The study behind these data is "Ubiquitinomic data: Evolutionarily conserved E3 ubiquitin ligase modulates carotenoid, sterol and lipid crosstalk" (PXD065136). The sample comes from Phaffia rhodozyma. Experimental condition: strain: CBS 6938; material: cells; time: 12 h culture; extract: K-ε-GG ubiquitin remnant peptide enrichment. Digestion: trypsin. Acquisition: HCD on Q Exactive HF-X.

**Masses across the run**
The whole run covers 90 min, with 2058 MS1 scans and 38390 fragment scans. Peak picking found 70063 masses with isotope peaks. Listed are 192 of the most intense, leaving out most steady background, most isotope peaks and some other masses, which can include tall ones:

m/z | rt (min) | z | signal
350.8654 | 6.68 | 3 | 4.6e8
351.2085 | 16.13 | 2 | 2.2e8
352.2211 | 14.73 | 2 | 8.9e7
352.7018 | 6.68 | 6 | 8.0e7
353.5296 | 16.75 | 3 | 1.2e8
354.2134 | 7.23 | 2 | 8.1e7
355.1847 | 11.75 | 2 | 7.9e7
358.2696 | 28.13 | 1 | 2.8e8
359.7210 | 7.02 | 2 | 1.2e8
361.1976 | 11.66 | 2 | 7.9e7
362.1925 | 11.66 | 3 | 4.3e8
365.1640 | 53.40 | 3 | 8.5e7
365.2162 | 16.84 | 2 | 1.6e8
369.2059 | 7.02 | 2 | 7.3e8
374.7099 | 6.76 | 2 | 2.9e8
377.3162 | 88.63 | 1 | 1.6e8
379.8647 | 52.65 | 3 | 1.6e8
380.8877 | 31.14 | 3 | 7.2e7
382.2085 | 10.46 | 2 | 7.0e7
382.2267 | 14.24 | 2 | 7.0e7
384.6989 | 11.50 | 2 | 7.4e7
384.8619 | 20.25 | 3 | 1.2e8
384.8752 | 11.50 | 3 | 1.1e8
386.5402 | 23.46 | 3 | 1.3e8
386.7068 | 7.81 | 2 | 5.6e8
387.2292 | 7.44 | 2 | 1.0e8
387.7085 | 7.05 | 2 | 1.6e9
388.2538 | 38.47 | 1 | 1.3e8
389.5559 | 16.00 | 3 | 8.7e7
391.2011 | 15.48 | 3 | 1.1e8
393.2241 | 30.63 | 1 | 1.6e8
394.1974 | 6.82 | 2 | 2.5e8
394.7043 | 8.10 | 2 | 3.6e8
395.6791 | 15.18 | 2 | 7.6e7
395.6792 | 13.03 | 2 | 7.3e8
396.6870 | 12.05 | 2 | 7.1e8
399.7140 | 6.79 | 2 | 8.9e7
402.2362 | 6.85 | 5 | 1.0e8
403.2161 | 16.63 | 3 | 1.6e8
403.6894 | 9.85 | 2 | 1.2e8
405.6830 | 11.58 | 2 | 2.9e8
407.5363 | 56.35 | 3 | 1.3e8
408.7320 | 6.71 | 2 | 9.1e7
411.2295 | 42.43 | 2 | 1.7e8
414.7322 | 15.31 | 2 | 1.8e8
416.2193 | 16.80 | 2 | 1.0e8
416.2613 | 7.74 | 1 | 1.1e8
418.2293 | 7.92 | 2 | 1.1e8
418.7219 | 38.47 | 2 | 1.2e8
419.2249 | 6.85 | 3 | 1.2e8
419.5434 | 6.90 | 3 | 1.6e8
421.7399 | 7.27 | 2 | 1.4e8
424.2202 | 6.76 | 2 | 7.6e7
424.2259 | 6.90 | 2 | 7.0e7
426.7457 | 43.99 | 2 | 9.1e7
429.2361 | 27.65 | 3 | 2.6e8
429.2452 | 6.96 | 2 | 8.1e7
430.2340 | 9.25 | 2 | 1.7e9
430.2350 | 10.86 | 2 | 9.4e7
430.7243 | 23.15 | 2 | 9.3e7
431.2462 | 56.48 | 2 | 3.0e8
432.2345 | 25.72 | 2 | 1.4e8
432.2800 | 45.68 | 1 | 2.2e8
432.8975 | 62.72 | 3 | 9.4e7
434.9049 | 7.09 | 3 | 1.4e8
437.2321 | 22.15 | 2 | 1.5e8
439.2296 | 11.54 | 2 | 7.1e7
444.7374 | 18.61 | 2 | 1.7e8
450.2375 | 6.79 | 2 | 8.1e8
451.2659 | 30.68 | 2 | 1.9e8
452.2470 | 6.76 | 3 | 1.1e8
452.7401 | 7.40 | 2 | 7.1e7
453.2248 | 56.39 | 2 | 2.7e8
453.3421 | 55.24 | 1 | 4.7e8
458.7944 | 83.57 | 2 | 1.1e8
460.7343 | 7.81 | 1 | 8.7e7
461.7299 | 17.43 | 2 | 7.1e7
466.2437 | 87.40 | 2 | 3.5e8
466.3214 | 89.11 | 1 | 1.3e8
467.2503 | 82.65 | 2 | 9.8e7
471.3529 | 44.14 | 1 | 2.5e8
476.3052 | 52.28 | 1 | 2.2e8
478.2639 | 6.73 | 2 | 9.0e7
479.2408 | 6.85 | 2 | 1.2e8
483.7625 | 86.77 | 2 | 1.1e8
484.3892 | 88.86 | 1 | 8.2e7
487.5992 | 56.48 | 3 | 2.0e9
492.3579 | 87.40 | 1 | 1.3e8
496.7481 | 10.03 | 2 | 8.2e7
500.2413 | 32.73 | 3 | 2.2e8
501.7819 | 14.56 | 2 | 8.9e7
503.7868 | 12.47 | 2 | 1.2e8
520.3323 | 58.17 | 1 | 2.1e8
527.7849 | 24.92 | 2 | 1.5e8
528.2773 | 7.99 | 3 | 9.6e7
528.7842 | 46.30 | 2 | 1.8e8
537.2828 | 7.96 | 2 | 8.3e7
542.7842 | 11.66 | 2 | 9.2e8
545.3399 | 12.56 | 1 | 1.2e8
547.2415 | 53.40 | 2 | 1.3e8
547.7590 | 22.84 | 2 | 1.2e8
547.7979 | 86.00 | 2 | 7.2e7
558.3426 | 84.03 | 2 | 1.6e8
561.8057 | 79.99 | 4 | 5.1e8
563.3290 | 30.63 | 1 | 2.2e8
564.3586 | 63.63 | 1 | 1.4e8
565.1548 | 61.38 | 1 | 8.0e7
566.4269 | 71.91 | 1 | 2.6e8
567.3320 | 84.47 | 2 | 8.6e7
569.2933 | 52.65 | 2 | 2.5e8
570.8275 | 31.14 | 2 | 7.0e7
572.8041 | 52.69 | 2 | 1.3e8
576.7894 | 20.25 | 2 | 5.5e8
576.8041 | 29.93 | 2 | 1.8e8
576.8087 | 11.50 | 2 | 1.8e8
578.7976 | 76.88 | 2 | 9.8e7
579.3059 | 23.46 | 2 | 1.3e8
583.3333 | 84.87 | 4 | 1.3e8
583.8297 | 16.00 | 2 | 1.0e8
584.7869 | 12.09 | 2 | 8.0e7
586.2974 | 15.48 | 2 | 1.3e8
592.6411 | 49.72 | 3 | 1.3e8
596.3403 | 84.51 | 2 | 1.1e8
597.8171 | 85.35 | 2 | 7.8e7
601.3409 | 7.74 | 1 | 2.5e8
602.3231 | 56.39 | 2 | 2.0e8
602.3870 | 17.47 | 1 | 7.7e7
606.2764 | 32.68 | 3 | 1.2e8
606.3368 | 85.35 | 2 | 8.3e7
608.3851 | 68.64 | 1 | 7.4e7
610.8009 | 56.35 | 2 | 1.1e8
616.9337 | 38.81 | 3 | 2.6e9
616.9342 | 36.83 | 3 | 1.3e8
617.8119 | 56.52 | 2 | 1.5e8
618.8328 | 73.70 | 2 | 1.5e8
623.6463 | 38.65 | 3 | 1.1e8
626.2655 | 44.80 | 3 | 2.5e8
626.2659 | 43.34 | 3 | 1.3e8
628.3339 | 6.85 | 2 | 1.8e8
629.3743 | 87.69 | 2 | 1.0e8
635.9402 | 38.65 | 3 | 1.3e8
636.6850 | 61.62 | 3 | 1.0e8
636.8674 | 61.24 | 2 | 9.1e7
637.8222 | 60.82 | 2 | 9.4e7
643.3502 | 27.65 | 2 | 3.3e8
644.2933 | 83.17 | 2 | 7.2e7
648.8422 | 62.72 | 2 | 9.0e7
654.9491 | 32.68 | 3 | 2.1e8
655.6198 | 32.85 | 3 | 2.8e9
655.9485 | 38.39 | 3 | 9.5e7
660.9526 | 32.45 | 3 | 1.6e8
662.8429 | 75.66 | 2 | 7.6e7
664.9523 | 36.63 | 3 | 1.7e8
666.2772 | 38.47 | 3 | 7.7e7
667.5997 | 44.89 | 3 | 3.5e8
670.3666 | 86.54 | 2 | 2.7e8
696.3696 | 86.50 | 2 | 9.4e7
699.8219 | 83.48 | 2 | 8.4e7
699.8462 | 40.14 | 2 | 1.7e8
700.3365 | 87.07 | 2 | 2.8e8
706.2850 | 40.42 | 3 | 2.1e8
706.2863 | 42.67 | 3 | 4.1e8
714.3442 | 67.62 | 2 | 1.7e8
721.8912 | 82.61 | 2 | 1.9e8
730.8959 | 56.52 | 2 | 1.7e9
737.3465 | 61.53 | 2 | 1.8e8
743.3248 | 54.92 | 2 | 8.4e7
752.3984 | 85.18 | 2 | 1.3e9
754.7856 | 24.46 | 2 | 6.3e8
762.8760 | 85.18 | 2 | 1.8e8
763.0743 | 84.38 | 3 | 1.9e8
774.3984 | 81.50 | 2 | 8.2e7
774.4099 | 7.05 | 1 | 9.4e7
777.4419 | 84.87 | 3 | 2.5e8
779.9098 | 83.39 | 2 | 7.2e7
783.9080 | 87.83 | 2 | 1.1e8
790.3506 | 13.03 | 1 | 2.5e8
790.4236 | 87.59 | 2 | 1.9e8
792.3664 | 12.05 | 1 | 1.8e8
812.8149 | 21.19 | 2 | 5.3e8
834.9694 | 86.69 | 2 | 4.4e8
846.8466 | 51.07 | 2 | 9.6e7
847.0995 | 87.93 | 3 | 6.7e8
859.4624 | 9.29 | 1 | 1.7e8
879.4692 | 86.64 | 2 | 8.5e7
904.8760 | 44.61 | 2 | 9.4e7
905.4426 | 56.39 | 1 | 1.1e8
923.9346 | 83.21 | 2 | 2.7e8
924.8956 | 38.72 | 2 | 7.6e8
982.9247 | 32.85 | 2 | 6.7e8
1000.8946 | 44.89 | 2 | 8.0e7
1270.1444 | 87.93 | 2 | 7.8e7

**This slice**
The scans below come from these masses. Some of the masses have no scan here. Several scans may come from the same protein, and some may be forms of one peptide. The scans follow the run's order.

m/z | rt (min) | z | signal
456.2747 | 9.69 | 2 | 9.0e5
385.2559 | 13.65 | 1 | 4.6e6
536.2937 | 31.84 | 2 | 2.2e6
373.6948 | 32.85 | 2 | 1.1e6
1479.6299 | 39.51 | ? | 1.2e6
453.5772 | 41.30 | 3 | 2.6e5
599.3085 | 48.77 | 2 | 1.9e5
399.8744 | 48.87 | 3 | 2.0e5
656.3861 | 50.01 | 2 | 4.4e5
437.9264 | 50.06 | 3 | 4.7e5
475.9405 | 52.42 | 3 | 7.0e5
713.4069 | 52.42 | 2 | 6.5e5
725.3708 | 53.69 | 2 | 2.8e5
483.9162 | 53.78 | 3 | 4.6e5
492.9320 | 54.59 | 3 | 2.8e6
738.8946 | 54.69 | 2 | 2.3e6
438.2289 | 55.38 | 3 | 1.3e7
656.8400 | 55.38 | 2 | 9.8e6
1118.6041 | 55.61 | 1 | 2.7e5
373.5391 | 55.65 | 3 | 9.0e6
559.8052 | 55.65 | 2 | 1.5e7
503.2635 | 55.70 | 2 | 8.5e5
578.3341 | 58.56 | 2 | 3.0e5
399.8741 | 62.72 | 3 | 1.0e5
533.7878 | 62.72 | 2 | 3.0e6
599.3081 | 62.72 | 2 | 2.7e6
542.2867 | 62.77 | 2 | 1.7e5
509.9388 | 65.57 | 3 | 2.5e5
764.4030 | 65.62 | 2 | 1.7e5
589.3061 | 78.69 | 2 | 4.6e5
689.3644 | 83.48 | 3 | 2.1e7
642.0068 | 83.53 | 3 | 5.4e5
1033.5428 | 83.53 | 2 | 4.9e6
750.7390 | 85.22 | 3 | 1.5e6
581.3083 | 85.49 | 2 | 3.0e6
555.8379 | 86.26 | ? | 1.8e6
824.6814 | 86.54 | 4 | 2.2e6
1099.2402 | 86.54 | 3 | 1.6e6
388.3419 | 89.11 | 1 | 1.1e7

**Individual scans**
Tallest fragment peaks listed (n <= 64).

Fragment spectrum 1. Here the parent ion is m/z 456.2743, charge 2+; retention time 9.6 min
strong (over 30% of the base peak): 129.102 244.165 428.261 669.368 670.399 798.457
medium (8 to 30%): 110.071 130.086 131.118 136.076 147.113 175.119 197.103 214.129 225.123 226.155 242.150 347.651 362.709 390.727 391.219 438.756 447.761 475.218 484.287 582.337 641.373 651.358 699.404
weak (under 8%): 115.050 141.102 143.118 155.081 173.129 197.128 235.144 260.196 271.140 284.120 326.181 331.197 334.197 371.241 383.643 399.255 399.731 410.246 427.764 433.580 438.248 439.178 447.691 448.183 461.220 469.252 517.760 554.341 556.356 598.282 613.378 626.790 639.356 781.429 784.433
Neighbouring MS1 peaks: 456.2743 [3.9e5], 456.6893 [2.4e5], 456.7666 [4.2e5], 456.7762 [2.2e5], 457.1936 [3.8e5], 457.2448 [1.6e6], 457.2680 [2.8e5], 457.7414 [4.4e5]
Matched peaks:
m/z 175.12: y1
m/z 225.12: b2-NH3
m/z 242.15: b2
m/z 371.24: y3
m/z 391.22: y6-NH3++
m/z 399.73: y6++
m/z 428.26: y4
m/z 447.76: parent-NH3++
m/z 484.29: b3
m/z 670.40: y5
m/z 781.43: y6-NH3
m/z 798.46: y6
Candidate: IQK(+114.04)GPVR
Confidence: 99%
From: 40s ribosomal protein s17 (A0A0F7SNK2, Phaffia rhodozyma)

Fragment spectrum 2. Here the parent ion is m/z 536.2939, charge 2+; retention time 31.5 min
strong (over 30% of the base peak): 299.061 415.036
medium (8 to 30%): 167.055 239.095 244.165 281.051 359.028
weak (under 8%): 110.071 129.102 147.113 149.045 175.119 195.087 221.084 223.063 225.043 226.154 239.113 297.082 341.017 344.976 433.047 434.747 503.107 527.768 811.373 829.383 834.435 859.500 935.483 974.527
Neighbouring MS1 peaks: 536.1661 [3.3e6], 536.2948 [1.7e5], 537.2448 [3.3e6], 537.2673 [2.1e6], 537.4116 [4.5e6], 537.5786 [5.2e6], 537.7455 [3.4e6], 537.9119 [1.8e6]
Matched peaks:
m/z 175.12: y1
m/z 859.50: y6
m/z 974.53: y7
Candidate: PDTK(+114.04)DLLR
Confidence: 75%
From: 40s ribosomal protein s17 (A0A0F7SNK2, Phaffia rhodozyma), if the peptide is right

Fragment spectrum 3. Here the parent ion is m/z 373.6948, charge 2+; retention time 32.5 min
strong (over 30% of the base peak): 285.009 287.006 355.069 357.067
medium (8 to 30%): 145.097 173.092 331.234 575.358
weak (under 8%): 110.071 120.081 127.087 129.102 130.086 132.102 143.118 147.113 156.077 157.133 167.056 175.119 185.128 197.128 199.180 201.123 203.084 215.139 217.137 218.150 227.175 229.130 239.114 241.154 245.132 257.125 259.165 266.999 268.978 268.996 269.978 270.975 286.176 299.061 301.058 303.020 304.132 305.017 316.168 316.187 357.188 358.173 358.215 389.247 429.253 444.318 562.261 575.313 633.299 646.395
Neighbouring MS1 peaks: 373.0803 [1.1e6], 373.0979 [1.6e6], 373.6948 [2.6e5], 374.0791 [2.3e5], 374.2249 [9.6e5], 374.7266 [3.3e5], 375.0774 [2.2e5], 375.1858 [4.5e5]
Matched peaks:
m/z 110.07: imm H
m/z 120.08: imm F
m/z 156.08: y1
m/z 157.13: a2
m/z 185.13: b2
m/z 239.11: y2-H2O
m/z 257.13: y2
m/z 358.17: y3
m/z 562.26: y5
m/z 633.30: y6
Candidate: IAGFTTH
Confidence: 70%
From: 40s ribosomal protein s17 (A0A0F7SNK2, Phaffia rhodozyma), if the peptide is right

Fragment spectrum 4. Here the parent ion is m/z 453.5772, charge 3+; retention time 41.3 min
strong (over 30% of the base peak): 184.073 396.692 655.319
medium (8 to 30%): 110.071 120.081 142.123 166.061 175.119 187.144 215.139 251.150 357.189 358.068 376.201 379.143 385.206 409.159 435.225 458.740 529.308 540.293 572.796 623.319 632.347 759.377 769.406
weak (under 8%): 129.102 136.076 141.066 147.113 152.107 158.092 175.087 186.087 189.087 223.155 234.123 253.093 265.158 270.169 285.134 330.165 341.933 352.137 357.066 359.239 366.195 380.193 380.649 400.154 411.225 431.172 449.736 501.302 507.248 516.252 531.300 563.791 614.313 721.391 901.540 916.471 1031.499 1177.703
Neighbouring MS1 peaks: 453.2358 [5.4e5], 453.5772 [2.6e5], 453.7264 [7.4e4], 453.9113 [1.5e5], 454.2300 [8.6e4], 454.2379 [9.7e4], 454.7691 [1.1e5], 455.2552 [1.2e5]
Matched peaks:
m/z 110.07: imm H
m/z 120.08: imm F
m/z 158.09: y1-NH3
m/z 175.12: y1
m/z 187.14: a2
m/z 215.14: b2
m/z 330.17: internal TLD
m/z 376.20: y5-H2O++
m/z 385.21: y5++
m/z 449.74: y6-H2O++
m/z 458.74: y6++
m/z 507.25: y7-H2O++
m/z 516.25: y7++
m/z 531.30: y3
m/z 563.79: y8-H2O++
m/z 572.80: y8++
m/z 614.31: y9-H2O++
m/z 623.32: y9++
m/z 632.35: y4
m/z 769.41: y5
m/z 916.47: y6
m/z 1031.50: y7
Candidate: LTLDFHTNK(+114.04)R
Confidence: 99%
From: 40s ribosomal protein s17 (A0A0F7SNK2, Phaffia rhodozyma)

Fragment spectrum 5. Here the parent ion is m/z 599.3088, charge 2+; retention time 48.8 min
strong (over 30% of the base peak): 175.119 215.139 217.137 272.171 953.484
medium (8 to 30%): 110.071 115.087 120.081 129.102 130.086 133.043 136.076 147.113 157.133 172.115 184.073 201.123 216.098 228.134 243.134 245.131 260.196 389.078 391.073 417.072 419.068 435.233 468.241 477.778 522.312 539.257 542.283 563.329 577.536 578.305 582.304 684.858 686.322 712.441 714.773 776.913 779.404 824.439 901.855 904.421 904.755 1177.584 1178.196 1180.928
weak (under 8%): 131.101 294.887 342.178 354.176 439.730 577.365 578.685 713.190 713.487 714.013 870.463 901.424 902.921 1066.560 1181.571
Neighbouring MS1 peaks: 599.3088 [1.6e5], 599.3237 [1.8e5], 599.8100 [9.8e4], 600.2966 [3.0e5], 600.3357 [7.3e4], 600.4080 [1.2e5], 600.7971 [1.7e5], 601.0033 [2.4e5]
Matched peaks:
m/z 120.08: imm F
m/z 136.08: imm Y
m/z 175.12: y1
m/z 217.14: a2
m/z 245.13: b2
m/z 272.17: y2
m/z 435.23: y3
m/z 468.24: y6-H2O++
m/z 582.30: y4
m/z 824.44: y5
m/z 953.48: y6
m/z 1066.56: y7
Candidate: MIEK(+114.04)FYPR
Confidence: 99%
From: 40s ribosomal protein s17 (A0A0F7SNK2, Phaffia rhodozyma)

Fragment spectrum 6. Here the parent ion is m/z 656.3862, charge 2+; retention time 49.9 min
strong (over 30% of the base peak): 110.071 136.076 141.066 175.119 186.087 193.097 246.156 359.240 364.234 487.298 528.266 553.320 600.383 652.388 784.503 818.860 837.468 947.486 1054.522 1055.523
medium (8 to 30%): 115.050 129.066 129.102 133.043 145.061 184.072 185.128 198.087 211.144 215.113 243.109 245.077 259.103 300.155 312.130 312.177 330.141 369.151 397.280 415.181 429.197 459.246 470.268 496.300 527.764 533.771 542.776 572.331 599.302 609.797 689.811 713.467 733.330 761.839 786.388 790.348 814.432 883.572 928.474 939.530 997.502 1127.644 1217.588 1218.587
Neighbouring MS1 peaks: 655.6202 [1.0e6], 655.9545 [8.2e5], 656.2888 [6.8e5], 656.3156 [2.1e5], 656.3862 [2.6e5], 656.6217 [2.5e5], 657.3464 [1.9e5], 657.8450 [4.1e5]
Matched peaks:
m/z 175.12: y1
m/z 185.13: b2
m/z 300.16: b3
m/z 397.28: internal VAII
m/z 415.18: internal ADEV
m/z 429.20: b4
m/z 470.27: y4-NH3
m/z 487.30: y4
m/z 528.27: b5
m/z 599.30: b6
m/z 600.38: y5
m/z 713.47: y6
m/z 784.50: y7
m/z 883.57: y8
m/z 1127.64: y10
Candidate: IADEVAIIPSKR
Confidence: 99%
From: 40s ribosomal protein s17 (A0A0F7SNK2, Phaffia rhodozyma)
Likely co-fragmented peptide: GGAGSGGGSC(+57.02)YGC(+57.02)GQVGHLAR, charge 3, m/z 655.62; its peaks: b2 115.05, b3 186.09, b4 243.11, y2 246.16, b5 330.14, y3 359.24, y4 496.30, y5 553.32, y6 652.39, y8 837.47, y9 997.50, y10 1054.52, y11 1217.59

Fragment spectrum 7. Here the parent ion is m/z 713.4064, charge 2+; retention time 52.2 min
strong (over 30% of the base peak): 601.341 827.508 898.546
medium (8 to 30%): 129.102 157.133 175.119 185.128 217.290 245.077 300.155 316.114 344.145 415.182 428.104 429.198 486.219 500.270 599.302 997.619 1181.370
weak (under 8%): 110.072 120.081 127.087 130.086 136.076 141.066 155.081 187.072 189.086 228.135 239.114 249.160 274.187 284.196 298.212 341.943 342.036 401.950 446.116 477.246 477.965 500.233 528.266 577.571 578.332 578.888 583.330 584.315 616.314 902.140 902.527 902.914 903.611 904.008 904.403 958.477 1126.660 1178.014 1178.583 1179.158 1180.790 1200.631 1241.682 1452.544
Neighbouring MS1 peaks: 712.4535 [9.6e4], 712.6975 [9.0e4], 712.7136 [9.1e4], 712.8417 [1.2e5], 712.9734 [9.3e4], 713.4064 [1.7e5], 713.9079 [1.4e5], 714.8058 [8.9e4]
Compared with scan 6, this peptide measures about 114.04 Da heavier. Shared peaks include scan 6's b2, b3, b4, b5, b6 and y1. Moved by the same mass: scan 6's y4 to 601.34, y6 to 827.51, y7 to 898.55, y8 to 997.62, y10 to 1241.68.
Matched peaks:
m/z 157.13: a2
m/z 175.12: y1
m/z 185.13: b2
m/z 187.07: internal AD
m/z 245.08: internal DE
m/z 284.20: internal VAI
m/z 298.21: internal AII
m/z 300.16: b3
m/z 316.11: internal ADE
m/z 344.15: internal DEV
m/z 415.18: internal ADEV
m/z 429.20: b4
m/z 500.27: a5
m/z 528.27: b5
m/z 583.33: y4-H2O
m/z 584.32: y4-NH3
m/z 599.30: b6
m/z 601.34: y4
m/z 827.51: y6
m/z 898.55: y7
m/z 997.62: y8
m/z 1126.66: y9
m/z 1241.68: y10
Candidate: IADEVAIIPSK(+114.04)R
Confidence: 99%
From: 40s ribosomal protein s17 (A0A0F7SNK2, Phaffia rhodozyma)

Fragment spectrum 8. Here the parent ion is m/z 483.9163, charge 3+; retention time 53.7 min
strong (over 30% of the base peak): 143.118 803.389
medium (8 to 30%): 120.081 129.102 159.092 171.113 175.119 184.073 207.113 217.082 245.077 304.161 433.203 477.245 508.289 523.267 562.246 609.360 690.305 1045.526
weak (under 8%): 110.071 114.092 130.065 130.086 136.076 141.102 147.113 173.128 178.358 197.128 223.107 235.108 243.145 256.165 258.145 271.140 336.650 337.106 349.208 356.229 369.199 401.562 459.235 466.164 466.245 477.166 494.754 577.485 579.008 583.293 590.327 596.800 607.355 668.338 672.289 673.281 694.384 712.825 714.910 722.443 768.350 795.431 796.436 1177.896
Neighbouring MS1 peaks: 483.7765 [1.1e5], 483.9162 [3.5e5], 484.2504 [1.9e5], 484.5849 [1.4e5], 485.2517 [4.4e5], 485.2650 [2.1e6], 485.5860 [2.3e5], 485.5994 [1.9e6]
Matched peaks:
m/z 120.08: imm F
m/z 143.12: a2
m/z 171.11: b2
m/z 175.12: y1
m/z 207.11: internal SF-CO
m/z 235.11: internal SF
m/z 258.15: b3
m/z 304.16: y2
m/z 336.65: y5-H2O++
m/z 356.23: internal K(+114.04)L
m/z 433.20: y3
m/z 459.24: internal SFK(+114.04)-H2O
m/z 477.25: internal SFK(+114.04)
m/z 523.27: y7++
m/z 562.25: y4
m/z 590.33: internal ISFK(+114.04)
m/z 596.80: y8++
m/z 672.29: y5-H2O
m/z 673.28: y5-NH3
m/z 690.31: y5
m/z 803.39: y6
m/z 1045.53: y7
Candidate: GISFK(+114.04)LQEEER
Confidence: 99%
From: 40s ribosomal protein s17 (A0A0F7SNK2, Phaffia rhodozyma)

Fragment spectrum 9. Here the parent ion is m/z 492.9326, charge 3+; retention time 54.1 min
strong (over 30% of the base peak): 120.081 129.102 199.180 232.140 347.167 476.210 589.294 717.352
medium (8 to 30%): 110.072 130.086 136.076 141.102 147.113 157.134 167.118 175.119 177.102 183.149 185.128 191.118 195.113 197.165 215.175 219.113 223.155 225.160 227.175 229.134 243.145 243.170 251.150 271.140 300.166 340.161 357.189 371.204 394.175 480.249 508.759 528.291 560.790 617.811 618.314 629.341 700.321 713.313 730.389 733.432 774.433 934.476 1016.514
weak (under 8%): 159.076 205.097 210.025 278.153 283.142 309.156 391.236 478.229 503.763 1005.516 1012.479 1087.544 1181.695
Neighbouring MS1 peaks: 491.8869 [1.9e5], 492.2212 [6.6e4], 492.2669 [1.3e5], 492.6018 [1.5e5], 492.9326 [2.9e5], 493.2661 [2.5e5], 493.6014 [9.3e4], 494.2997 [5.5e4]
Matched peaks:
m/z 110.07: imm H
m/z 120.08: imm F
m/z 129.10: y1-H2O
m/z 130.09: y1-NH3
m/z 147.11: y1
m/z 278.15: y2
m/z 340.16: b2-NH3
m/z 357.19: b2
m/z 391.24: y3
m/z 528.29: y4
m/z 629.34: y5
m/z 730.39: y6
m/z 934.48: y8
m/z 1005.52: y9
Candidate: NK(+114.04)IAGFTTHLMK isolated at M+2
Confidence: 98%
From: 40s ribosomal protein s17 (A0A0F7SNK2, Phaffia rhodozyma)

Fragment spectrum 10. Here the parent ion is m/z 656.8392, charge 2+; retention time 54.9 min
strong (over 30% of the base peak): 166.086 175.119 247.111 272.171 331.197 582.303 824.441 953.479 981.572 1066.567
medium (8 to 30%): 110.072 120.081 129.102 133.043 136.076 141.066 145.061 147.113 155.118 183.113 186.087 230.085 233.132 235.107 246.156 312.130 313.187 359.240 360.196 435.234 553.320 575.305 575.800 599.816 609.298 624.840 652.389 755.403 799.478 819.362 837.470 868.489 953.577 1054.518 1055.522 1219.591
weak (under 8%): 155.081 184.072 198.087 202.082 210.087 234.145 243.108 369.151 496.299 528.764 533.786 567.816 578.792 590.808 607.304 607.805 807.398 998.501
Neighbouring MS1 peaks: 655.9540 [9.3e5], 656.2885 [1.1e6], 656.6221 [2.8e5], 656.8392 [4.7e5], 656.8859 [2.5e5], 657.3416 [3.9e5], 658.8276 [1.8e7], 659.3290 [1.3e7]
Relative to scan 5, the neutral mass is about 115.06 Da heavier. Recurring here: scan 5's y1, y2, y3, y4, y5, y6 and y7. Shifted by that mass: scan 5's b2 to 360.20 (b3 here).
Matched peaks:
m/z 120.08: imm F
m/z 136.08: imm Y
m/z 175.12: y1
m/z 183.11: b2-CH4SO
m/z 247.11: b2
m/z 272.17: y2
m/z 360.20: b3
m/z 435.23: y3
m/z 533.79: y7++
m/z 575.31: y8-CH4SO++
m/z 582.30: y4
m/z 607.30: y8++
m/z 607.81: y8++ isotope
m/z 624.84: parent-CH4SO++
m/z 824.44: y5
m/z 953.48: y6
m/z 1066.57: y7
Candidate: VM(+15.99)IEK(+114.04)FYPR
Confidence: 99%
From: 40s ribosomal protein s17 (A0A0F7SNK2, Phaffia rhodozyma)
Likely co-fragmented peptide: GGAGSGGGSC(+57.02)YGC(+57.02)GQVGHLAR, charge 3, m/z 655.62; its peaks: b3 186.09, b4 243.11, y2 246.16, y3 359.24, y4 496.30, y5 553.32, y6 652.39, y8 837.47, y10 1054.52

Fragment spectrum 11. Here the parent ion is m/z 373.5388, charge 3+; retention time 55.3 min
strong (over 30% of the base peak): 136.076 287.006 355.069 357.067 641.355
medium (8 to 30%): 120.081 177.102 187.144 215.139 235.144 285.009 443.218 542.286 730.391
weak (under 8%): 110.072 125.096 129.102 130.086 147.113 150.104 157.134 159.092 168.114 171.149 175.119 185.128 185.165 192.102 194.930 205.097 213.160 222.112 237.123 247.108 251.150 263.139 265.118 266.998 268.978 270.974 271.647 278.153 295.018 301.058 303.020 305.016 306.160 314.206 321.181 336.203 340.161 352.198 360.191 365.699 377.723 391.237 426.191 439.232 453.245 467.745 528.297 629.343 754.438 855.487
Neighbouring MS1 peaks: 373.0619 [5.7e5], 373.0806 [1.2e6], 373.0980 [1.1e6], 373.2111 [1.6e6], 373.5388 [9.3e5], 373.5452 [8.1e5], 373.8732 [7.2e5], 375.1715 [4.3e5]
Matched peaks:
m/z 110.07: imm H
m/z 120.08: imm F
m/z 129.10: y1-H2O
m/z 130.09: y1-NH3
m/z 147.11: y1
m/z 157.13: a2
m/z 185.13: b2
m/z 278.15: y2
m/z 365.70: y6++
m/z 391.24: y3
m/z 439.23: y7++
m/z 467.75: y8++
m/z 528.30: y4
m/z 629.34: y5
m/z 730.39: y6
Candidate: IAGFTTHLMK
Confidence: 90%
From: 40s ribosomal protein s17 (A0A0F7SNK2, Phaffia rhodozyma)

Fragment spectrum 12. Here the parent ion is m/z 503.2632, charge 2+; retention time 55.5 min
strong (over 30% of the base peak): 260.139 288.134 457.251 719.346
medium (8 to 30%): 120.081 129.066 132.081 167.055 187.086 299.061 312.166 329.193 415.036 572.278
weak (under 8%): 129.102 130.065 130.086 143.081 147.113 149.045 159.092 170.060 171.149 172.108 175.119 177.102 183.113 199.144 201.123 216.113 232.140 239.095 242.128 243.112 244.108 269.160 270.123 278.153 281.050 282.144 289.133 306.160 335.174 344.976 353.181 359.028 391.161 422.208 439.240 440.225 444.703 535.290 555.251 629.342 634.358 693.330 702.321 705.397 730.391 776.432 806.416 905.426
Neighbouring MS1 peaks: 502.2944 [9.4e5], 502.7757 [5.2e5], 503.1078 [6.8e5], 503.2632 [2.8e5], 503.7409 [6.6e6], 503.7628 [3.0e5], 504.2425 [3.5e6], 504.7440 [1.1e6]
Against scan 11, this peptide measures about 113.08 Da lighter. The peaks in common include scan 11's y1, y2, y5 and y6.
Matched peaks:
m/z 120.08: imm F
m/z 129.07: b2
m/z 129.10: y1-H2O
m/z 130.09: y1-NH3
m/z 147.11: y1
m/z 278.15: y2
m/z 629.34: y5
m/z 730.39: y6
Candidate: AGFTTHLMK
Confidence: 75%
From: 40s ribosomal protein s17 (A0A0F7SNK2, Phaffia rhodozyma), if the peptide is right

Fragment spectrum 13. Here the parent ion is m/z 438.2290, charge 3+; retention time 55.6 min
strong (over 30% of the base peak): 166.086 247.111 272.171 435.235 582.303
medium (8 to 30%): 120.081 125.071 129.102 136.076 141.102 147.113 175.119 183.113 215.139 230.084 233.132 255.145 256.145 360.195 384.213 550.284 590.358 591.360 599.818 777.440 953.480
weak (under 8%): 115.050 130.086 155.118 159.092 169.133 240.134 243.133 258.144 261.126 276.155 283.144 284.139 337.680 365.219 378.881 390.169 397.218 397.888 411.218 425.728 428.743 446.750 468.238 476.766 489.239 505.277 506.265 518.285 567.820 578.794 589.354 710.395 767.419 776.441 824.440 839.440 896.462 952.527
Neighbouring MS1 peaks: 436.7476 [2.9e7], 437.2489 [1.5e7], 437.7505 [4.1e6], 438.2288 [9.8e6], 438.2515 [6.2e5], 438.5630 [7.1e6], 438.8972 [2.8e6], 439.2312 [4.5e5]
The same neutral mass as scan 10, at another charge. The peaks in common include that scan's b2, b3, y1, y2, y3, y4, y5 and y6.
Matched peaks:
m/z 120.08: imm F
m/z 136.08: imm Y
m/z 175.12: y1
m/z 183.11: b2-CH4SO
m/z 215.14: internal IE-CO
m/z 233.13: internal M(+15.99)I-CO
m/z 243.13: internal IE
m/z 247.11: b2
m/z 255.15: y2-NH3
m/z 261.13: internal M(+15.99)I
m/z 272.17: y2
m/z 283.14: y4-NH3++
m/z 360.20: b3
m/z 390.17: internal M(+15.99)IE
m/z 435.24: y3
m/z 468.24: y6-H2O++
m/z 489.24: b4
m/z 582.30: y4
m/z 824.44: y5
m/z 953.48: y6
Candidate: VM(+15.99)IEK(+114.04)FYPR
Confidence: 99%
From: 40s ribosomal protein s17 (A0A0F7SNK2, Phaffia rhodozyma)

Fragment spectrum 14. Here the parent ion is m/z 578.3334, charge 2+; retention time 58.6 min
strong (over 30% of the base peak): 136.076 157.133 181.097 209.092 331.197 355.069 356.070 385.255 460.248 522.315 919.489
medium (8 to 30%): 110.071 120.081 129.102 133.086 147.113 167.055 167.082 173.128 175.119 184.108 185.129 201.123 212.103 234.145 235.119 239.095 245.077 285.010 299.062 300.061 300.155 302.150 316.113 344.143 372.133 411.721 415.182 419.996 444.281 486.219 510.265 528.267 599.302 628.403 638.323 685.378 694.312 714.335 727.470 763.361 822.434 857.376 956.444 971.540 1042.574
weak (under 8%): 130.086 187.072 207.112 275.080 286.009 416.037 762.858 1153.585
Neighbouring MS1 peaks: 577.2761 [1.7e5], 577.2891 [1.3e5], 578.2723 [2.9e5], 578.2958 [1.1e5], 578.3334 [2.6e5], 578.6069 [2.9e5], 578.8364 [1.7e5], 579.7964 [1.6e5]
Relative to scan 6, the neutral mass is about 156.11 Da lighter. Shared peaks include scan 6's b2, b3, b5 and b6. Shifted by that mass: that scan's y4 to 331.20 (y3 here), y5 to 444.28 (y4 here), y7 to 628.40 (y6 here), y8 to 727.47 (y7 here), y10 to 971.54 (y9 here).
Matched peaks:
m/z 129.10: y1-H2O
m/z 130.09: y1-NH3
m/z 147.11: y1
m/z 157.13: a2
m/z 185.13: b2
m/z 234.15: y2
m/z 300.16: b3
m/z 316.11: internal ADE
m/z 331.20: y3
m/z 344.14: internal DEV
m/z 415.18: internal ADEV
m/z 444.28: y4
m/z 528.27: b5
m/z 599.30: b6
m/z 628.40: y6
m/z 727.47: y7
m/z 971.54: y9
m/z 1042.57: y10
Candidate: IADEVAIIPSK
Confidence: 99%
From: 40s ribosomal protein s17 (A0A0F7SNK2, Phaffia rhodozyma)

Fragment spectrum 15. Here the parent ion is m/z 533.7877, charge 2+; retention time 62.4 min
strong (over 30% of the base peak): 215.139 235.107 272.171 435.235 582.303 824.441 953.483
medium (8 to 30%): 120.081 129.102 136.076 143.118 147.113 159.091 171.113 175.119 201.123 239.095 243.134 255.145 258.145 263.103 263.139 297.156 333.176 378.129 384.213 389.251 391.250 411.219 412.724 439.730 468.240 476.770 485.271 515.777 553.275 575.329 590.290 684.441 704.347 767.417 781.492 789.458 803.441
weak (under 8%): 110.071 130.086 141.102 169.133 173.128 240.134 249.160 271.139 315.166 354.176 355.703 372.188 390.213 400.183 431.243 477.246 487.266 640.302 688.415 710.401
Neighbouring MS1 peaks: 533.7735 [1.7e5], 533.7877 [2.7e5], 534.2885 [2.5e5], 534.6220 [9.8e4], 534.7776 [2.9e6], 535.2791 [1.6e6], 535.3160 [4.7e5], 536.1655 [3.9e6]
Relative to scan 5, this peptide measures about 131.04 Da lighter. Recurring here: scan 5's y1, y2, y3, y4, y5 and y6.
Matched peaks:
m/z 120.08: imm F
m/z 136.08: imm Y
m/z 175.12: y1
m/z 215.14: a2
m/z 243.13: b2
m/z 255.15: y2-NH3
m/z 272.17: y2
m/z 354.18: internal EK(+114.04)-H2O
m/z 372.19: internal EK(+114.04)
m/z 390.21: internal K(+114.04)F
m/z 412.72: y5++
m/z 435.24: y3
m/z 468.24: b3-NH3
m/z 477.25: y6++
m/z 485.27: b3
m/z 553.28: internal K(+114.04)FY
m/z 582.30: y4
m/z 824.44: y5
m/z 953.48: y6
Candidate: IEK(+114.04)FYPR
Confidence: 99%
From: 40s ribosomal protein s17 (A0A0F7SNK2, Phaffia rhodozyma)

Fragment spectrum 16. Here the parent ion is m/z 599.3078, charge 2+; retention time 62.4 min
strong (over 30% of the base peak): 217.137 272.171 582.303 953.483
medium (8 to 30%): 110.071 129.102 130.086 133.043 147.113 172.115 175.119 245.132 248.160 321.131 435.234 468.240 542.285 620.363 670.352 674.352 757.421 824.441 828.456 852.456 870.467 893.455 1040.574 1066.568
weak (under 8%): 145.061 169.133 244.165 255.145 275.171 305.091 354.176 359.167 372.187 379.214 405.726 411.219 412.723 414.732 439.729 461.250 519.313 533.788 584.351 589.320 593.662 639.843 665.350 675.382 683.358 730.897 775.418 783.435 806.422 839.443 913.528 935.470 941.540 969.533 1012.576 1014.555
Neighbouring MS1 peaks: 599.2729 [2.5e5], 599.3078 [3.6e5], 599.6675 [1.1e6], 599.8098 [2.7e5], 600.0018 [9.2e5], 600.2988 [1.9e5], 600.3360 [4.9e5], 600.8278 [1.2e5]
The same precursor as scan 5, but 14 min later. Shared peaks include scan 5's b2, y1, y2, y3, y4, y5, y6 and y7.
Matched peaks:
m/z 175.12: y1
m/z 217.14: a2
m/z 245.13: b2
m/z 255.15: y2-NH3
m/z 272.17: y2
m/z 354.18: internal EK(+114.04)-H2O
m/z 372.19: internal EK(+114.04)
m/z 412.72: y5++
m/z 435.23: y3
m/z 468.24: y6-H2O++
m/z 533.79: y7++
m/z 582.30: y4
m/z 824.44: y5
m/z 935.47: y6-H2O
m/z 953.48: y6
m/z 1066.57: y7
Candidate: MIEK(+114.04)FYPR
Confidence: 99%
From: 40s ribosomal protein s17 (A0A0F7SNK2, Phaffia rhodozyma)

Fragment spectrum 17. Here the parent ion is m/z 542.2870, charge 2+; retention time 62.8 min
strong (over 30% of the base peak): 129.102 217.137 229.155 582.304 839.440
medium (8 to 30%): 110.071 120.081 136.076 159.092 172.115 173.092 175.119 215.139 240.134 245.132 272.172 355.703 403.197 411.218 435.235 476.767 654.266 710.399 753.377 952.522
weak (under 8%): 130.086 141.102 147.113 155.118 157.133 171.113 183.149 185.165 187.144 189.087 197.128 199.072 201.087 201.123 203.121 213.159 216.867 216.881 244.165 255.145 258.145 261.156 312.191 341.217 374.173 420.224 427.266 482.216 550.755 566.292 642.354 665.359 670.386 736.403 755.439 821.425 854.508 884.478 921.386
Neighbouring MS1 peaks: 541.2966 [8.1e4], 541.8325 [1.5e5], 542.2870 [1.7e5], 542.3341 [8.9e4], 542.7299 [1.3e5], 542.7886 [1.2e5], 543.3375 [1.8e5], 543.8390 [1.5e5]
Against scan 16, this peptide measures about 114.04 Da lighter. Recurring here: scan 16's b2, y1, y2, y3 and y4. Moved by the same mass, divided by the ion's charge: scan 16's y5 to 710.40, y5++ to 355.70, y6 to 839.44, y7 to 952.52, y7++ to 476.77.
Matched peaks:
m/z 120.08: imm F
m/z 136.08: imm Y
m/z 175.12: y1
m/z 217.14: a2
m/z 240.13: internal EK-H2O
m/z 245.13: b2
m/z 255.15: y2-NH3
m/z 258.15: internal EK
m/z 272.17: y2
m/z 355.70: y5++
m/z 374.17: b3
m/z 411.22: y6-H2O++
m/z 420.22: y6++
m/z 435.24: y3
m/z 476.77: y7++
m/z 582.30: y4
m/z 710.40: y5
m/z 821.43: y6-H2O
m/z 839.44: y6
m/z 952.52: y7
Candidate: MIEKFYPR
Confidence: 99%
From: 40s ribosomal protein s17 (A0A0F7SNK2, Phaffia rhodozyma)

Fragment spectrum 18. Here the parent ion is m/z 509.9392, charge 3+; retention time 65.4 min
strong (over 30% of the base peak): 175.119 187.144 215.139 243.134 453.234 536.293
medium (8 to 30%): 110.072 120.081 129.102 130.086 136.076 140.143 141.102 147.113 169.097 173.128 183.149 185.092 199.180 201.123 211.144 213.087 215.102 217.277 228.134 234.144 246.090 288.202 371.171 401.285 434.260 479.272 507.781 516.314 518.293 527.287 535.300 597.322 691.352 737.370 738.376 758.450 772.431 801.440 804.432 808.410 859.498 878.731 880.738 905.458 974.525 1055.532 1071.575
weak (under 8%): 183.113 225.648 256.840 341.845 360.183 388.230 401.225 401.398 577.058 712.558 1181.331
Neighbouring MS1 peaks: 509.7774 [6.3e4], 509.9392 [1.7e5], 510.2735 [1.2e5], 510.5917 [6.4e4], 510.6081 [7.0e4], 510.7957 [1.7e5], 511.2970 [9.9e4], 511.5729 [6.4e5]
Matched peaks:
m/z 175.12: y1
m/z 215.14: a2
m/z 243.13: b2
m/z 288.20: y2
m/z 401.29: y3
m/z 516.31: y4
m/z 527.29: y8-H2O++
m/z 536.29: y8++
m/z 758.45: y5
m/z 859.50: y6
m/z 974.53: y7
m/z 1071.58: y8
Candidate: LEVDPDTK(+114.04)DLLR
Confidence: 99%
From: 40s ribosomal protein s17 (A0A0F7SNK2, Phaffia rhodozyma)

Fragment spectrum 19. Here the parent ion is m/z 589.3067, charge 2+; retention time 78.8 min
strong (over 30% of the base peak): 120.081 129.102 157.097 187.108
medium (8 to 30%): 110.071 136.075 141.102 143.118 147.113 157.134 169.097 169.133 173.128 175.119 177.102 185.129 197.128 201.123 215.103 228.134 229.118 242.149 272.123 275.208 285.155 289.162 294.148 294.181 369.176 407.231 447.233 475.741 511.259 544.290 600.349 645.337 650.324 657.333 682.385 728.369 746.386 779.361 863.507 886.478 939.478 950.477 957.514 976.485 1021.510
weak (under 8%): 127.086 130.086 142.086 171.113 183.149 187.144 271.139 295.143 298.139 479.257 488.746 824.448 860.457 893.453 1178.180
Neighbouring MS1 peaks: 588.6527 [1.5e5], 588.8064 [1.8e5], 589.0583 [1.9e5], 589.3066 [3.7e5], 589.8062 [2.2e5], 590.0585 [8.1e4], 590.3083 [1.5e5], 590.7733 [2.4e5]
Matched peaks:
m/z 110.07: imm H
m/z 120.08: imm F
m/z 129.10: a1
m/z 130.09: y1-NH3
m/z 147.11: y1
m/z 157.10: b1
m/z 228.13: b2
m/z 285.16: b3
m/z 294.15: y2
m/z 407.23: y3
m/z 447.23: y7++
m/z 475.74: y8++
m/z 479.26: y9-CH4SO++
m/z 511.26: y9++
m/z 544.29: y4
m/z 645.34: y5
m/z 682.39: y6-CH4SO
m/z 728.37: y6-H2O
m/z 746.39: y6
m/z 886.48: y8-CH4SO
m/z 893.45: y7
m/z 950.48: y8
m/z 957.51: y9-CH4SO
m/z 1021.51: y9
Candidate: (+43.01)-IAGFTTHLM(+15.99)K
Confidence: 90%
From: 40s ribosomal protein s17 (A0A0F7SNK2, Phaffia rhodozyma)

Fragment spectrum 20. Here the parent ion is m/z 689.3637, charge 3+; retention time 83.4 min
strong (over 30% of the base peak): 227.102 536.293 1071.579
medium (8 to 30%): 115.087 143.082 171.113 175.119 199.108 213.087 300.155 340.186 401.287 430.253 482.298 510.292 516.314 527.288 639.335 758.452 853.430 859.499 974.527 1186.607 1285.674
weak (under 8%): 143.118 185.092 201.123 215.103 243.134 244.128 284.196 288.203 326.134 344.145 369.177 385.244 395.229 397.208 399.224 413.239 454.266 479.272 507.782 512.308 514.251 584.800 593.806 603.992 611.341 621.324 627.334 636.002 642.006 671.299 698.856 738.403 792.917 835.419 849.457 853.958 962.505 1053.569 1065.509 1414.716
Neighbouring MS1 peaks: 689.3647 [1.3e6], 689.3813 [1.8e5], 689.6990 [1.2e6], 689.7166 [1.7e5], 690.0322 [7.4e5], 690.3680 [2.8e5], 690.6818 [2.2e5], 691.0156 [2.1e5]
Relative to scan 18, this peptide measures about 538.27 Da heavier. Recurring here: that scan's y2, y3, y4, y5, y6, y7, y8 and y8++.
Matched peaks:
m/z 115.09: a2
m/z 143.08: b2
m/z 143.12: internal LG-CO
m/z 171.11: internal LG
m/z 175.12: y1
m/z 185.09: internal DP-CO
m/z 199.11: internal PE-CO
m/z 213.09: internal DP
m/z 215.10: internal VD
m/z 227.10: internal PE
m/z 243.13: internal EL
m/z 284.20: internal LGL
m/z 288.20: y2
m/z 300.16: internal ELG
m/z 326.13: internal EVD-H2O
m/z 340.19: internal PEL
m/z 344.15: internal EVD
m/z 369.18: b4
m/z 397.21: internal PELG
m/z 399.22: internal GLEV
m/z 401.29: y3
m/z 413.24: internal ELGL
m/z 430.25: y6++
m/z 510.29: internal PELGL
m/z 516.31: y4
m/z 527.29: y8-H2O++
m/z 536.29: y8++
m/z 584.80: y9-H2O++
m/z 593.81: y9++
m/z 639.34: internal PELGLE
m/z 642.01: y16+++
m/z 671.30: internal PDTK(+114.04)D
m/z 698.86: y11-H2O++
m/z 758.45: y5
m/z 792.92: y13++
m/z 849.46: y14++
m/z 859.50: y6
m/z 962.51: y16++
m/z 974.53: y7
m/z 1053.57: y8-H2O
m/z 1071.58: y8
m/z 1186.61: y9
m/z 1285.67: y10
m/z 1414.72: y11
Candidate: AAPELGLEVDPDTK(+114.04)DLLR
Confidence: 99%
From: 40s ribosomal protein s17 (A0A0F7SNK2, Phaffia rhodozyma)

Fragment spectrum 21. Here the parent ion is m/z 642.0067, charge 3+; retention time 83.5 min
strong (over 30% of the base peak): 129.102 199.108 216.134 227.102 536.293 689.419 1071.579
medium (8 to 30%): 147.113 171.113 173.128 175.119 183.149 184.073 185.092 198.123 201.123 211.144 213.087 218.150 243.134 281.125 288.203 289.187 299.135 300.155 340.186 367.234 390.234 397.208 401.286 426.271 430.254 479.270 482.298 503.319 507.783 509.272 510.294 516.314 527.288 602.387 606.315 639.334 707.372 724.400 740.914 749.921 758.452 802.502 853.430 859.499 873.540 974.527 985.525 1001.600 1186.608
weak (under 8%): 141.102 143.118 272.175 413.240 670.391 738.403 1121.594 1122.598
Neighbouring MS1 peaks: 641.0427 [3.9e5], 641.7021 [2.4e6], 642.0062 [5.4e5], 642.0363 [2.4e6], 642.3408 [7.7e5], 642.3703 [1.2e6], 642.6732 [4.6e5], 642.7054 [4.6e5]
Relative to scan 20, the neutral mass is about 142.07 Da lighter. The peaks in common include scan 20's y4, y5, y6, y6++, y7, y8, y8++ and y9. Shifted by that mass: scan 20's b4 to 227.10 (b2 here).
Matched peaks:
m/z 143.12: internal LG-CO
m/z 171.11: internal LG
m/z 175.12: y1
m/z 185.09: internal DP-CO
m/z 199.11: a2
m/z 213.09: internal DP
m/z 227.10: b2
m/z 243.13: internal EL
m/z 288.20: y2
m/z 300.16: internal ELG
m/z 340.19: b3
m/z 397.21: b4
m/z 401.29: y3
m/z 413.24: internal ELGL
m/z 430.25: y6++
m/z 482.30: a5
m/z 510.29: b5
m/z 516.31: y4
m/z 527.29: y8-H2O++
m/z 536.29: y8++
m/z 639.33: b6
m/z 738.40: b7
m/z 758.45: y5
m/z 853.43: b8
m/z 859.50: y6
m/z 974.53: y7
m/z 1071.58: y8
m/z 1186.61: y9
Candidate: PELGLEVDPDTK(+114.04)DLLR
Confidence: 99%
From: 40s ribosomal protein s17 (A0A0F7SNK2, Phaffia rhodozyma)

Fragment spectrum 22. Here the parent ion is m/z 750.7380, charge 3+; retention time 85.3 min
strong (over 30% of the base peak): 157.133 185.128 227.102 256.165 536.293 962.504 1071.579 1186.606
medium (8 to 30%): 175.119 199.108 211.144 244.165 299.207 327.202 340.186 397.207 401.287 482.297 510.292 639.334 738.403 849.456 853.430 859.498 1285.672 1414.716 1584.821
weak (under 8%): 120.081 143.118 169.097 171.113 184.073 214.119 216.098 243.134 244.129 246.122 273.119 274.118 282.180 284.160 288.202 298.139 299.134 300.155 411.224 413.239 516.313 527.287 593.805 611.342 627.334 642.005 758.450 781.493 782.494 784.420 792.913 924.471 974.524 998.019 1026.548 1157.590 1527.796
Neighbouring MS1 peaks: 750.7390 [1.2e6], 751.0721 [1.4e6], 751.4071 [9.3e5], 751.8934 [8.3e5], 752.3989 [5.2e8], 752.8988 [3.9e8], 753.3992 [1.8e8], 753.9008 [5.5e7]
Relative to scan 20, the neutral mass is about 184.12 Da heavier. Recurring here: scan 20's y8++, y9, y9++, y10, y11, y13++, y14++ and y16++. Moved by the same mass: scan 20's b2 to 327.20 (b4 here).
Matched peaks:
m/z 143.12: internal LG-CO
m/z 157.13: a2
m/z 169.10: internal AP
m/z 171.11: internal LG
m/z 175.12: y1
m/z 185.13: b2
m/z 199.11: internal PE-CO
m/z 227.10: internal PE
m/z 243.13: internal EL
m/z 256.17: b3
m/z 288.20: y2
m/z 298.14: internal APE
m/z 299.21: a4
m/z 300.16: internal ELG
m/z 327.20: b4
m/z 340.19: internal PEL
m/z 397.21: internal PELG
m/z 401.29: y3
m/z 411.22: internal APEL
m/z 413.24: internal ELGL
m/z 510.29: internal PELGL
m/z 516.31: y4
m/z 527.29: y8-H2O++
m/z 536.29: y8++
m/z 593.81: y9++
m/z 639.33: internal PELGLE
m/z 758.45: y5
m/z 792.91: y13++
m/z 849.46: y14++
m/z 859.50: y6
m/z 962.50: y16++
m/z 974.52: y7
m/z 998.02: y17++
m/z 1071.58: y8
m/z 1186.61: y9
m/z 1285.67: y10
m/z 1414.72: y11
m/z 1527.80: y12
m/z 1584.82: y13
Candidate: ALAAPELGLEVDPDTK(+114.04)DLLR
Confidence: 99%
From: 40s ribosomal protein s17 (A0A0F7SNK2, Phaffia rhodozyma)

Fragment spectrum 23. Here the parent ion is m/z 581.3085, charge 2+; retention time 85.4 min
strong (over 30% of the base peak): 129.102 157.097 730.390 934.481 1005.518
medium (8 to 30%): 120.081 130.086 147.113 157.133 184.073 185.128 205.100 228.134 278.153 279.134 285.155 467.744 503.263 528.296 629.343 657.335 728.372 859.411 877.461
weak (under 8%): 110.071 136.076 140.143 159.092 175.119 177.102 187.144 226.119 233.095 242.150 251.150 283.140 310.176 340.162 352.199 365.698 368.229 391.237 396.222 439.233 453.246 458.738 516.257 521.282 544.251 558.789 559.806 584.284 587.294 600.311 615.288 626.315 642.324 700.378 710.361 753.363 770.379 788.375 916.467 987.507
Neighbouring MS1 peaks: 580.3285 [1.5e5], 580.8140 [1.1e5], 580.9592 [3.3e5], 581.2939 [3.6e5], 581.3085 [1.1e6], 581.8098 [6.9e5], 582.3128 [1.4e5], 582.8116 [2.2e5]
Relative to scan 19, the neutral mass is about 16.00 Da lighter. Shared peaks include that scan's b1, b2, b3 and y1. Moved by the same mass: scan 19's y2 to 278.15, y3 to 391.24, y4 to 528.30, y5 to 629.34, y6 to 730.39.
Matched peaks:
m/z 110.07: imm H
m/z 120.08: imm F
m/z 129.10: a1
m/z 130.09: y1-NH3
m/z 147.11: y1
m/z 157.10: b1
m/z 228.13: b2
m/z 251.15: internal HL
m/z 278.15: y2
m/z 285.16: b3
m/z 340.16: internal TTH
m/z 352.20: internal THL
m/z 365.70: y6++
m/z 391.24: y3
m/z 439.23: y7++
m/z 453.25: internal TTHL
m/z 458.74: y8-H2O++
m/z 467.74: y8++
m/z 503.26: y9++
m/z 528.30: y4
m/z 629.34: y5
m/z 730.39: y6
m/z 753.36: b7-H2O
m/z 877.46: y7
m/z 916.47: y8-H2O
m/z 934.48: y8
m/z 987.51: y9-H2O
m/z 1005.52: y9
Candidate: (+43.01)-IAGFTTHLMK
Confidence: 85%
From: 40s ribosomal protein s17 (A0A0F7SNK2, Phaffia rhodozyma)

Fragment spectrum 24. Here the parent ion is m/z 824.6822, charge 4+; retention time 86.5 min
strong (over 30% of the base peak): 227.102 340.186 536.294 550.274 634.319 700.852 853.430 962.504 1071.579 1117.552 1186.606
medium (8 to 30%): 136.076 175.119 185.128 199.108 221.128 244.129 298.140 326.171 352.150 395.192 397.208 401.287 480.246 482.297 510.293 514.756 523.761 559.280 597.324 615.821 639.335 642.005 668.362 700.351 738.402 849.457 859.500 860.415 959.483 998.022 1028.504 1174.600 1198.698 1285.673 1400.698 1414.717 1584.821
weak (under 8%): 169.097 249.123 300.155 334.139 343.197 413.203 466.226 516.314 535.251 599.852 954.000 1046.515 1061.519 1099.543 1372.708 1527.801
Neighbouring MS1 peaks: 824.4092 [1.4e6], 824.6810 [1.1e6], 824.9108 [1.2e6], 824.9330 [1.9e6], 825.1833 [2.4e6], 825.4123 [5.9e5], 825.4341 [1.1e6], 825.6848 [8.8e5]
Against scan 22, the neutral mass is about 1045.51 Da heavier. The peaks in common include scan 22's y9, y10, y11, y12, y13, y14++, y16++ and y17++. Shifted by that mass: that scan's b4 to 1372.71 (b13 here).
Matched peaks:
m/z 136.08: imm Y
m/z 169.10: internal AP
m/z 175.12: y1
m/z 185.13: internal AL
m/z 227.10: b2-NH3
m/z 244.13: b2
m/z 298.14: internal APE
m/z 300.16: internal ELG
m/z 326.17: internal VPE
m/z 340.19: internal PEL
m/z 343.20: internal SALA
m/z 397.21: internal PELG
m/z 401.29: y3
m/z 413.20: internal PEVS
m/z 480.25: b8++
m/z 510.29: internal PELGL
m/z 514.76: b9-H2O++
m/z 516.31: y4
m/z 523.76: b9++
m/z 535.25: b4
m/z 536.29: y8++
m/z 550.27: b10-H2O++
m/z 559.28: b10++
m/z 597.32: internal PEVSAL
m/z 615.82: b11++
m/z 634.32: b5
m/z 639.34: internal PELGLE
m/z 642.01: y16+++
m/z 849.46: y14++
m/z 859.50: y6
m/z 860.42: b7
m/z 954.00: y16-NH3++
m/z 959.48: b8
m/z 962.50: y16++
m/z 998.02: y17++
m/z 1028.50: b9-H2O
m/z 1046.52: b9
m/z 1071.58: y8
m/z 1099.54: b10-H2O
m/z 1117.55: b10
m/z 1186.61: y9
m/z 1285.67: y10
m/z 1372.71: b13
m/z 1414.72: y11
m/z 1527.80: y12
m/z 1584.82: y13
Candidate: KDQYVPEVSALAAPELGLEVDPDTK(+114.04)DLLR
Confidence: 99%
From: 40s ribosomal protein s17 (A0A0F7SNK2, Phaffia rhodozyma)

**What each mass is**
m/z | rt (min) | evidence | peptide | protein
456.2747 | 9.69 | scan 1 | IQK(+114.04)GPVR | 40s ribosomal protein s17 (A0A0F7SNK2)
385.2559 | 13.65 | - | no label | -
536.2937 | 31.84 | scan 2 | PDTK(+114.04)DLLR (uncertain) | 40s ribosomal protein s17 (A0A0F7SNK2), if the peptide is right
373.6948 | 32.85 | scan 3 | IAGFTTH (uncertain) | 40s ribosomal protein s17 (A0A0F7SNK2), if the peptide is right
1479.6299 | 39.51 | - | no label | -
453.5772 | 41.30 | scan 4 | LTLDFHTNK(+114.04)R | 40s ribosomal protein s17 (A0A0F7SNK2)
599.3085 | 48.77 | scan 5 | MIEK(+114.04)FYPR | 40s ribosomal protein s17 (A0A0F7SNK2)
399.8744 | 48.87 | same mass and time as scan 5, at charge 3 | MIEK(+114.04)FYPR | 40s ribosomal protein s17 (A0A0F7SNK2)
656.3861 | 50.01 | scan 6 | IADEVAIIPSKR | 40s ribosomal protein s17 (A0A0F7SNK2)
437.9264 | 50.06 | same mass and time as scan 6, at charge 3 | IADEVAIIPSKR | 40s ribosomal protein s17 (A0A0F7SNK2)
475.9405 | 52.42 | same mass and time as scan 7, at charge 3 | IADEVAIIPSK(+114.04)R | 40s ribosomal protein s17 (A0A0F7SNK2)
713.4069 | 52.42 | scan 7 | IADEVAIIPSK(+114.04)R | 40s ribosomal protein s17 (A0A0F7SNK2)
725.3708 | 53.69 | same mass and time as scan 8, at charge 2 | GISFK(+114.04)LQEEER | 40s ribosomal protein s17 (A0A0F7SNK2)
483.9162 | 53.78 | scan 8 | GISFK(+114.04)LQEEER | 40s ribosomal protein s17 (A0A0F7SNK2)
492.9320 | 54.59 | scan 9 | NK(+114.04)IAGFTTHLMK isolated at M+2 | 40s ribosomal protein s17 (A0A0F7SNK2)
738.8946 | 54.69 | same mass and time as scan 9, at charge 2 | NK(+114.04)IAGFTTHLMK isolated at M+2 | 40s ribosomal protein s17 (A0A0F7SNK2)
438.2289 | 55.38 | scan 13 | VM(+15.99)IEK(+114.04)FYPR | 40s ribosomal protein s17 (A0A0F7SNK2)
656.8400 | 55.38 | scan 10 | VM(+15.99)IEK(+114.04)FYPR | 40s ribosomal protein s17 (A0A0F7SNK2)
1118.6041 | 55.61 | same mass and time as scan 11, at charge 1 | IAGFTTHLMK | 40s ribosomal protein s17 (A0A0F7SNK2)
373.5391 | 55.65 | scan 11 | IAGFTTHLMK | 40s ribosomal protein s17 (A0A0F7SNK2)
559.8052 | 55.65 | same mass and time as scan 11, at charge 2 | IAGFTTHLMK | 40s ribosomal protein s17 (A0A0F7SNK2)
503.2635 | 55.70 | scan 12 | AGFTTHLMK (uncertain) | 40s ribosomal protein s17 (A0A0F7SNK2), if the peptide is right
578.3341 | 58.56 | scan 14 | IADEVAIIPSK | 40s ribosomal protein s17 (A0A0F7SNK2)
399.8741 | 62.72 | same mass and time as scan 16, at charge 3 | MIEK(+114.04)FYPR | 40s ribosomal protein s17 (A0A0F7SNK2)
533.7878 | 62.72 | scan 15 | IEK(+114.04)FYPR | 40s ribosomal protein s17 (A0A0F7SNK2)
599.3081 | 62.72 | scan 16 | MIEK(+114.04)FYPR | 40s ribosomal protein s17 (A0A0F7SNK2)
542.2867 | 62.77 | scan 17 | MIEKFYPR | 40s ribosomal protein s17 (A0A0F7SNK2)
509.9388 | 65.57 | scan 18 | LEVDPDTK(+114.04)DLLR | 40s ribosomal protein s17 (A0A0F7SNK2)
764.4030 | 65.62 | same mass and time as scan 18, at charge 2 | LEVDPDTK(+114.04)DLLR | 40s ribosomal protein s17 (A0A0F7SNK2)
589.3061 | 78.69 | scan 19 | (+43.01)-IAGFTTHLM(+15.99)K | 40s ribosomal protein s17 (A0A0F7SNK2)
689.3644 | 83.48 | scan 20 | AAPELGLEVDPDTK(+114.04)DLLR | 40s ribosomal protein s17 (A0A0F7SNK2)
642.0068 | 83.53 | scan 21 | PELGLEVDPDTK(+114.04)DLLR | 40s ribosomal protein s17 (A0A0F7SNK2)
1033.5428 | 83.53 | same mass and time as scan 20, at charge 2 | AAPELGLEVDPDTK(+114.04)DLLR | 40s ribosomal protein s17 (A0A0F7SNK2)
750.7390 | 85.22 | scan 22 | ALAAPELGLEVDPDTK(+114.04)DLLR | 40s ribosomal protein s17 (A0A0F7SNK2)
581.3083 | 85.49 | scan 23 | (+43.01)-IAGFTTHLMK | 40s ribosomal protein s17 (A0A0F7SNK2)
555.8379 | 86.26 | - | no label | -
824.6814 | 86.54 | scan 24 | KDQYVPEVSALAAPELGLEVDPDTK(+114.04)DLLR | 40s ribosomal protein s17 (A0A0F7SNK2)
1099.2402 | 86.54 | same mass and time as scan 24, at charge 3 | KDQYVPEVSALAAPELGLEVDPDTK(+114.04)DLLR | 40s ribosomal protein s17 (A0A0F7SNK2)
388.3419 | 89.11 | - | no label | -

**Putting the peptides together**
- Scans 1, 4, 5, 6, 7, 8, 9, 10, 11, 13, 14, 15, 16, 17, 18, 19, 20, 21, 22, 23 and 24: 15 peptides of 40s ribosomal protein s17 (A0A0F7SNK2, Phaffia rhodozyma). These scans cover residues 71-101, 104-115, 117-134 and 137-165 of its 206 residues. Scans 2, 3 and 12 may belong here too.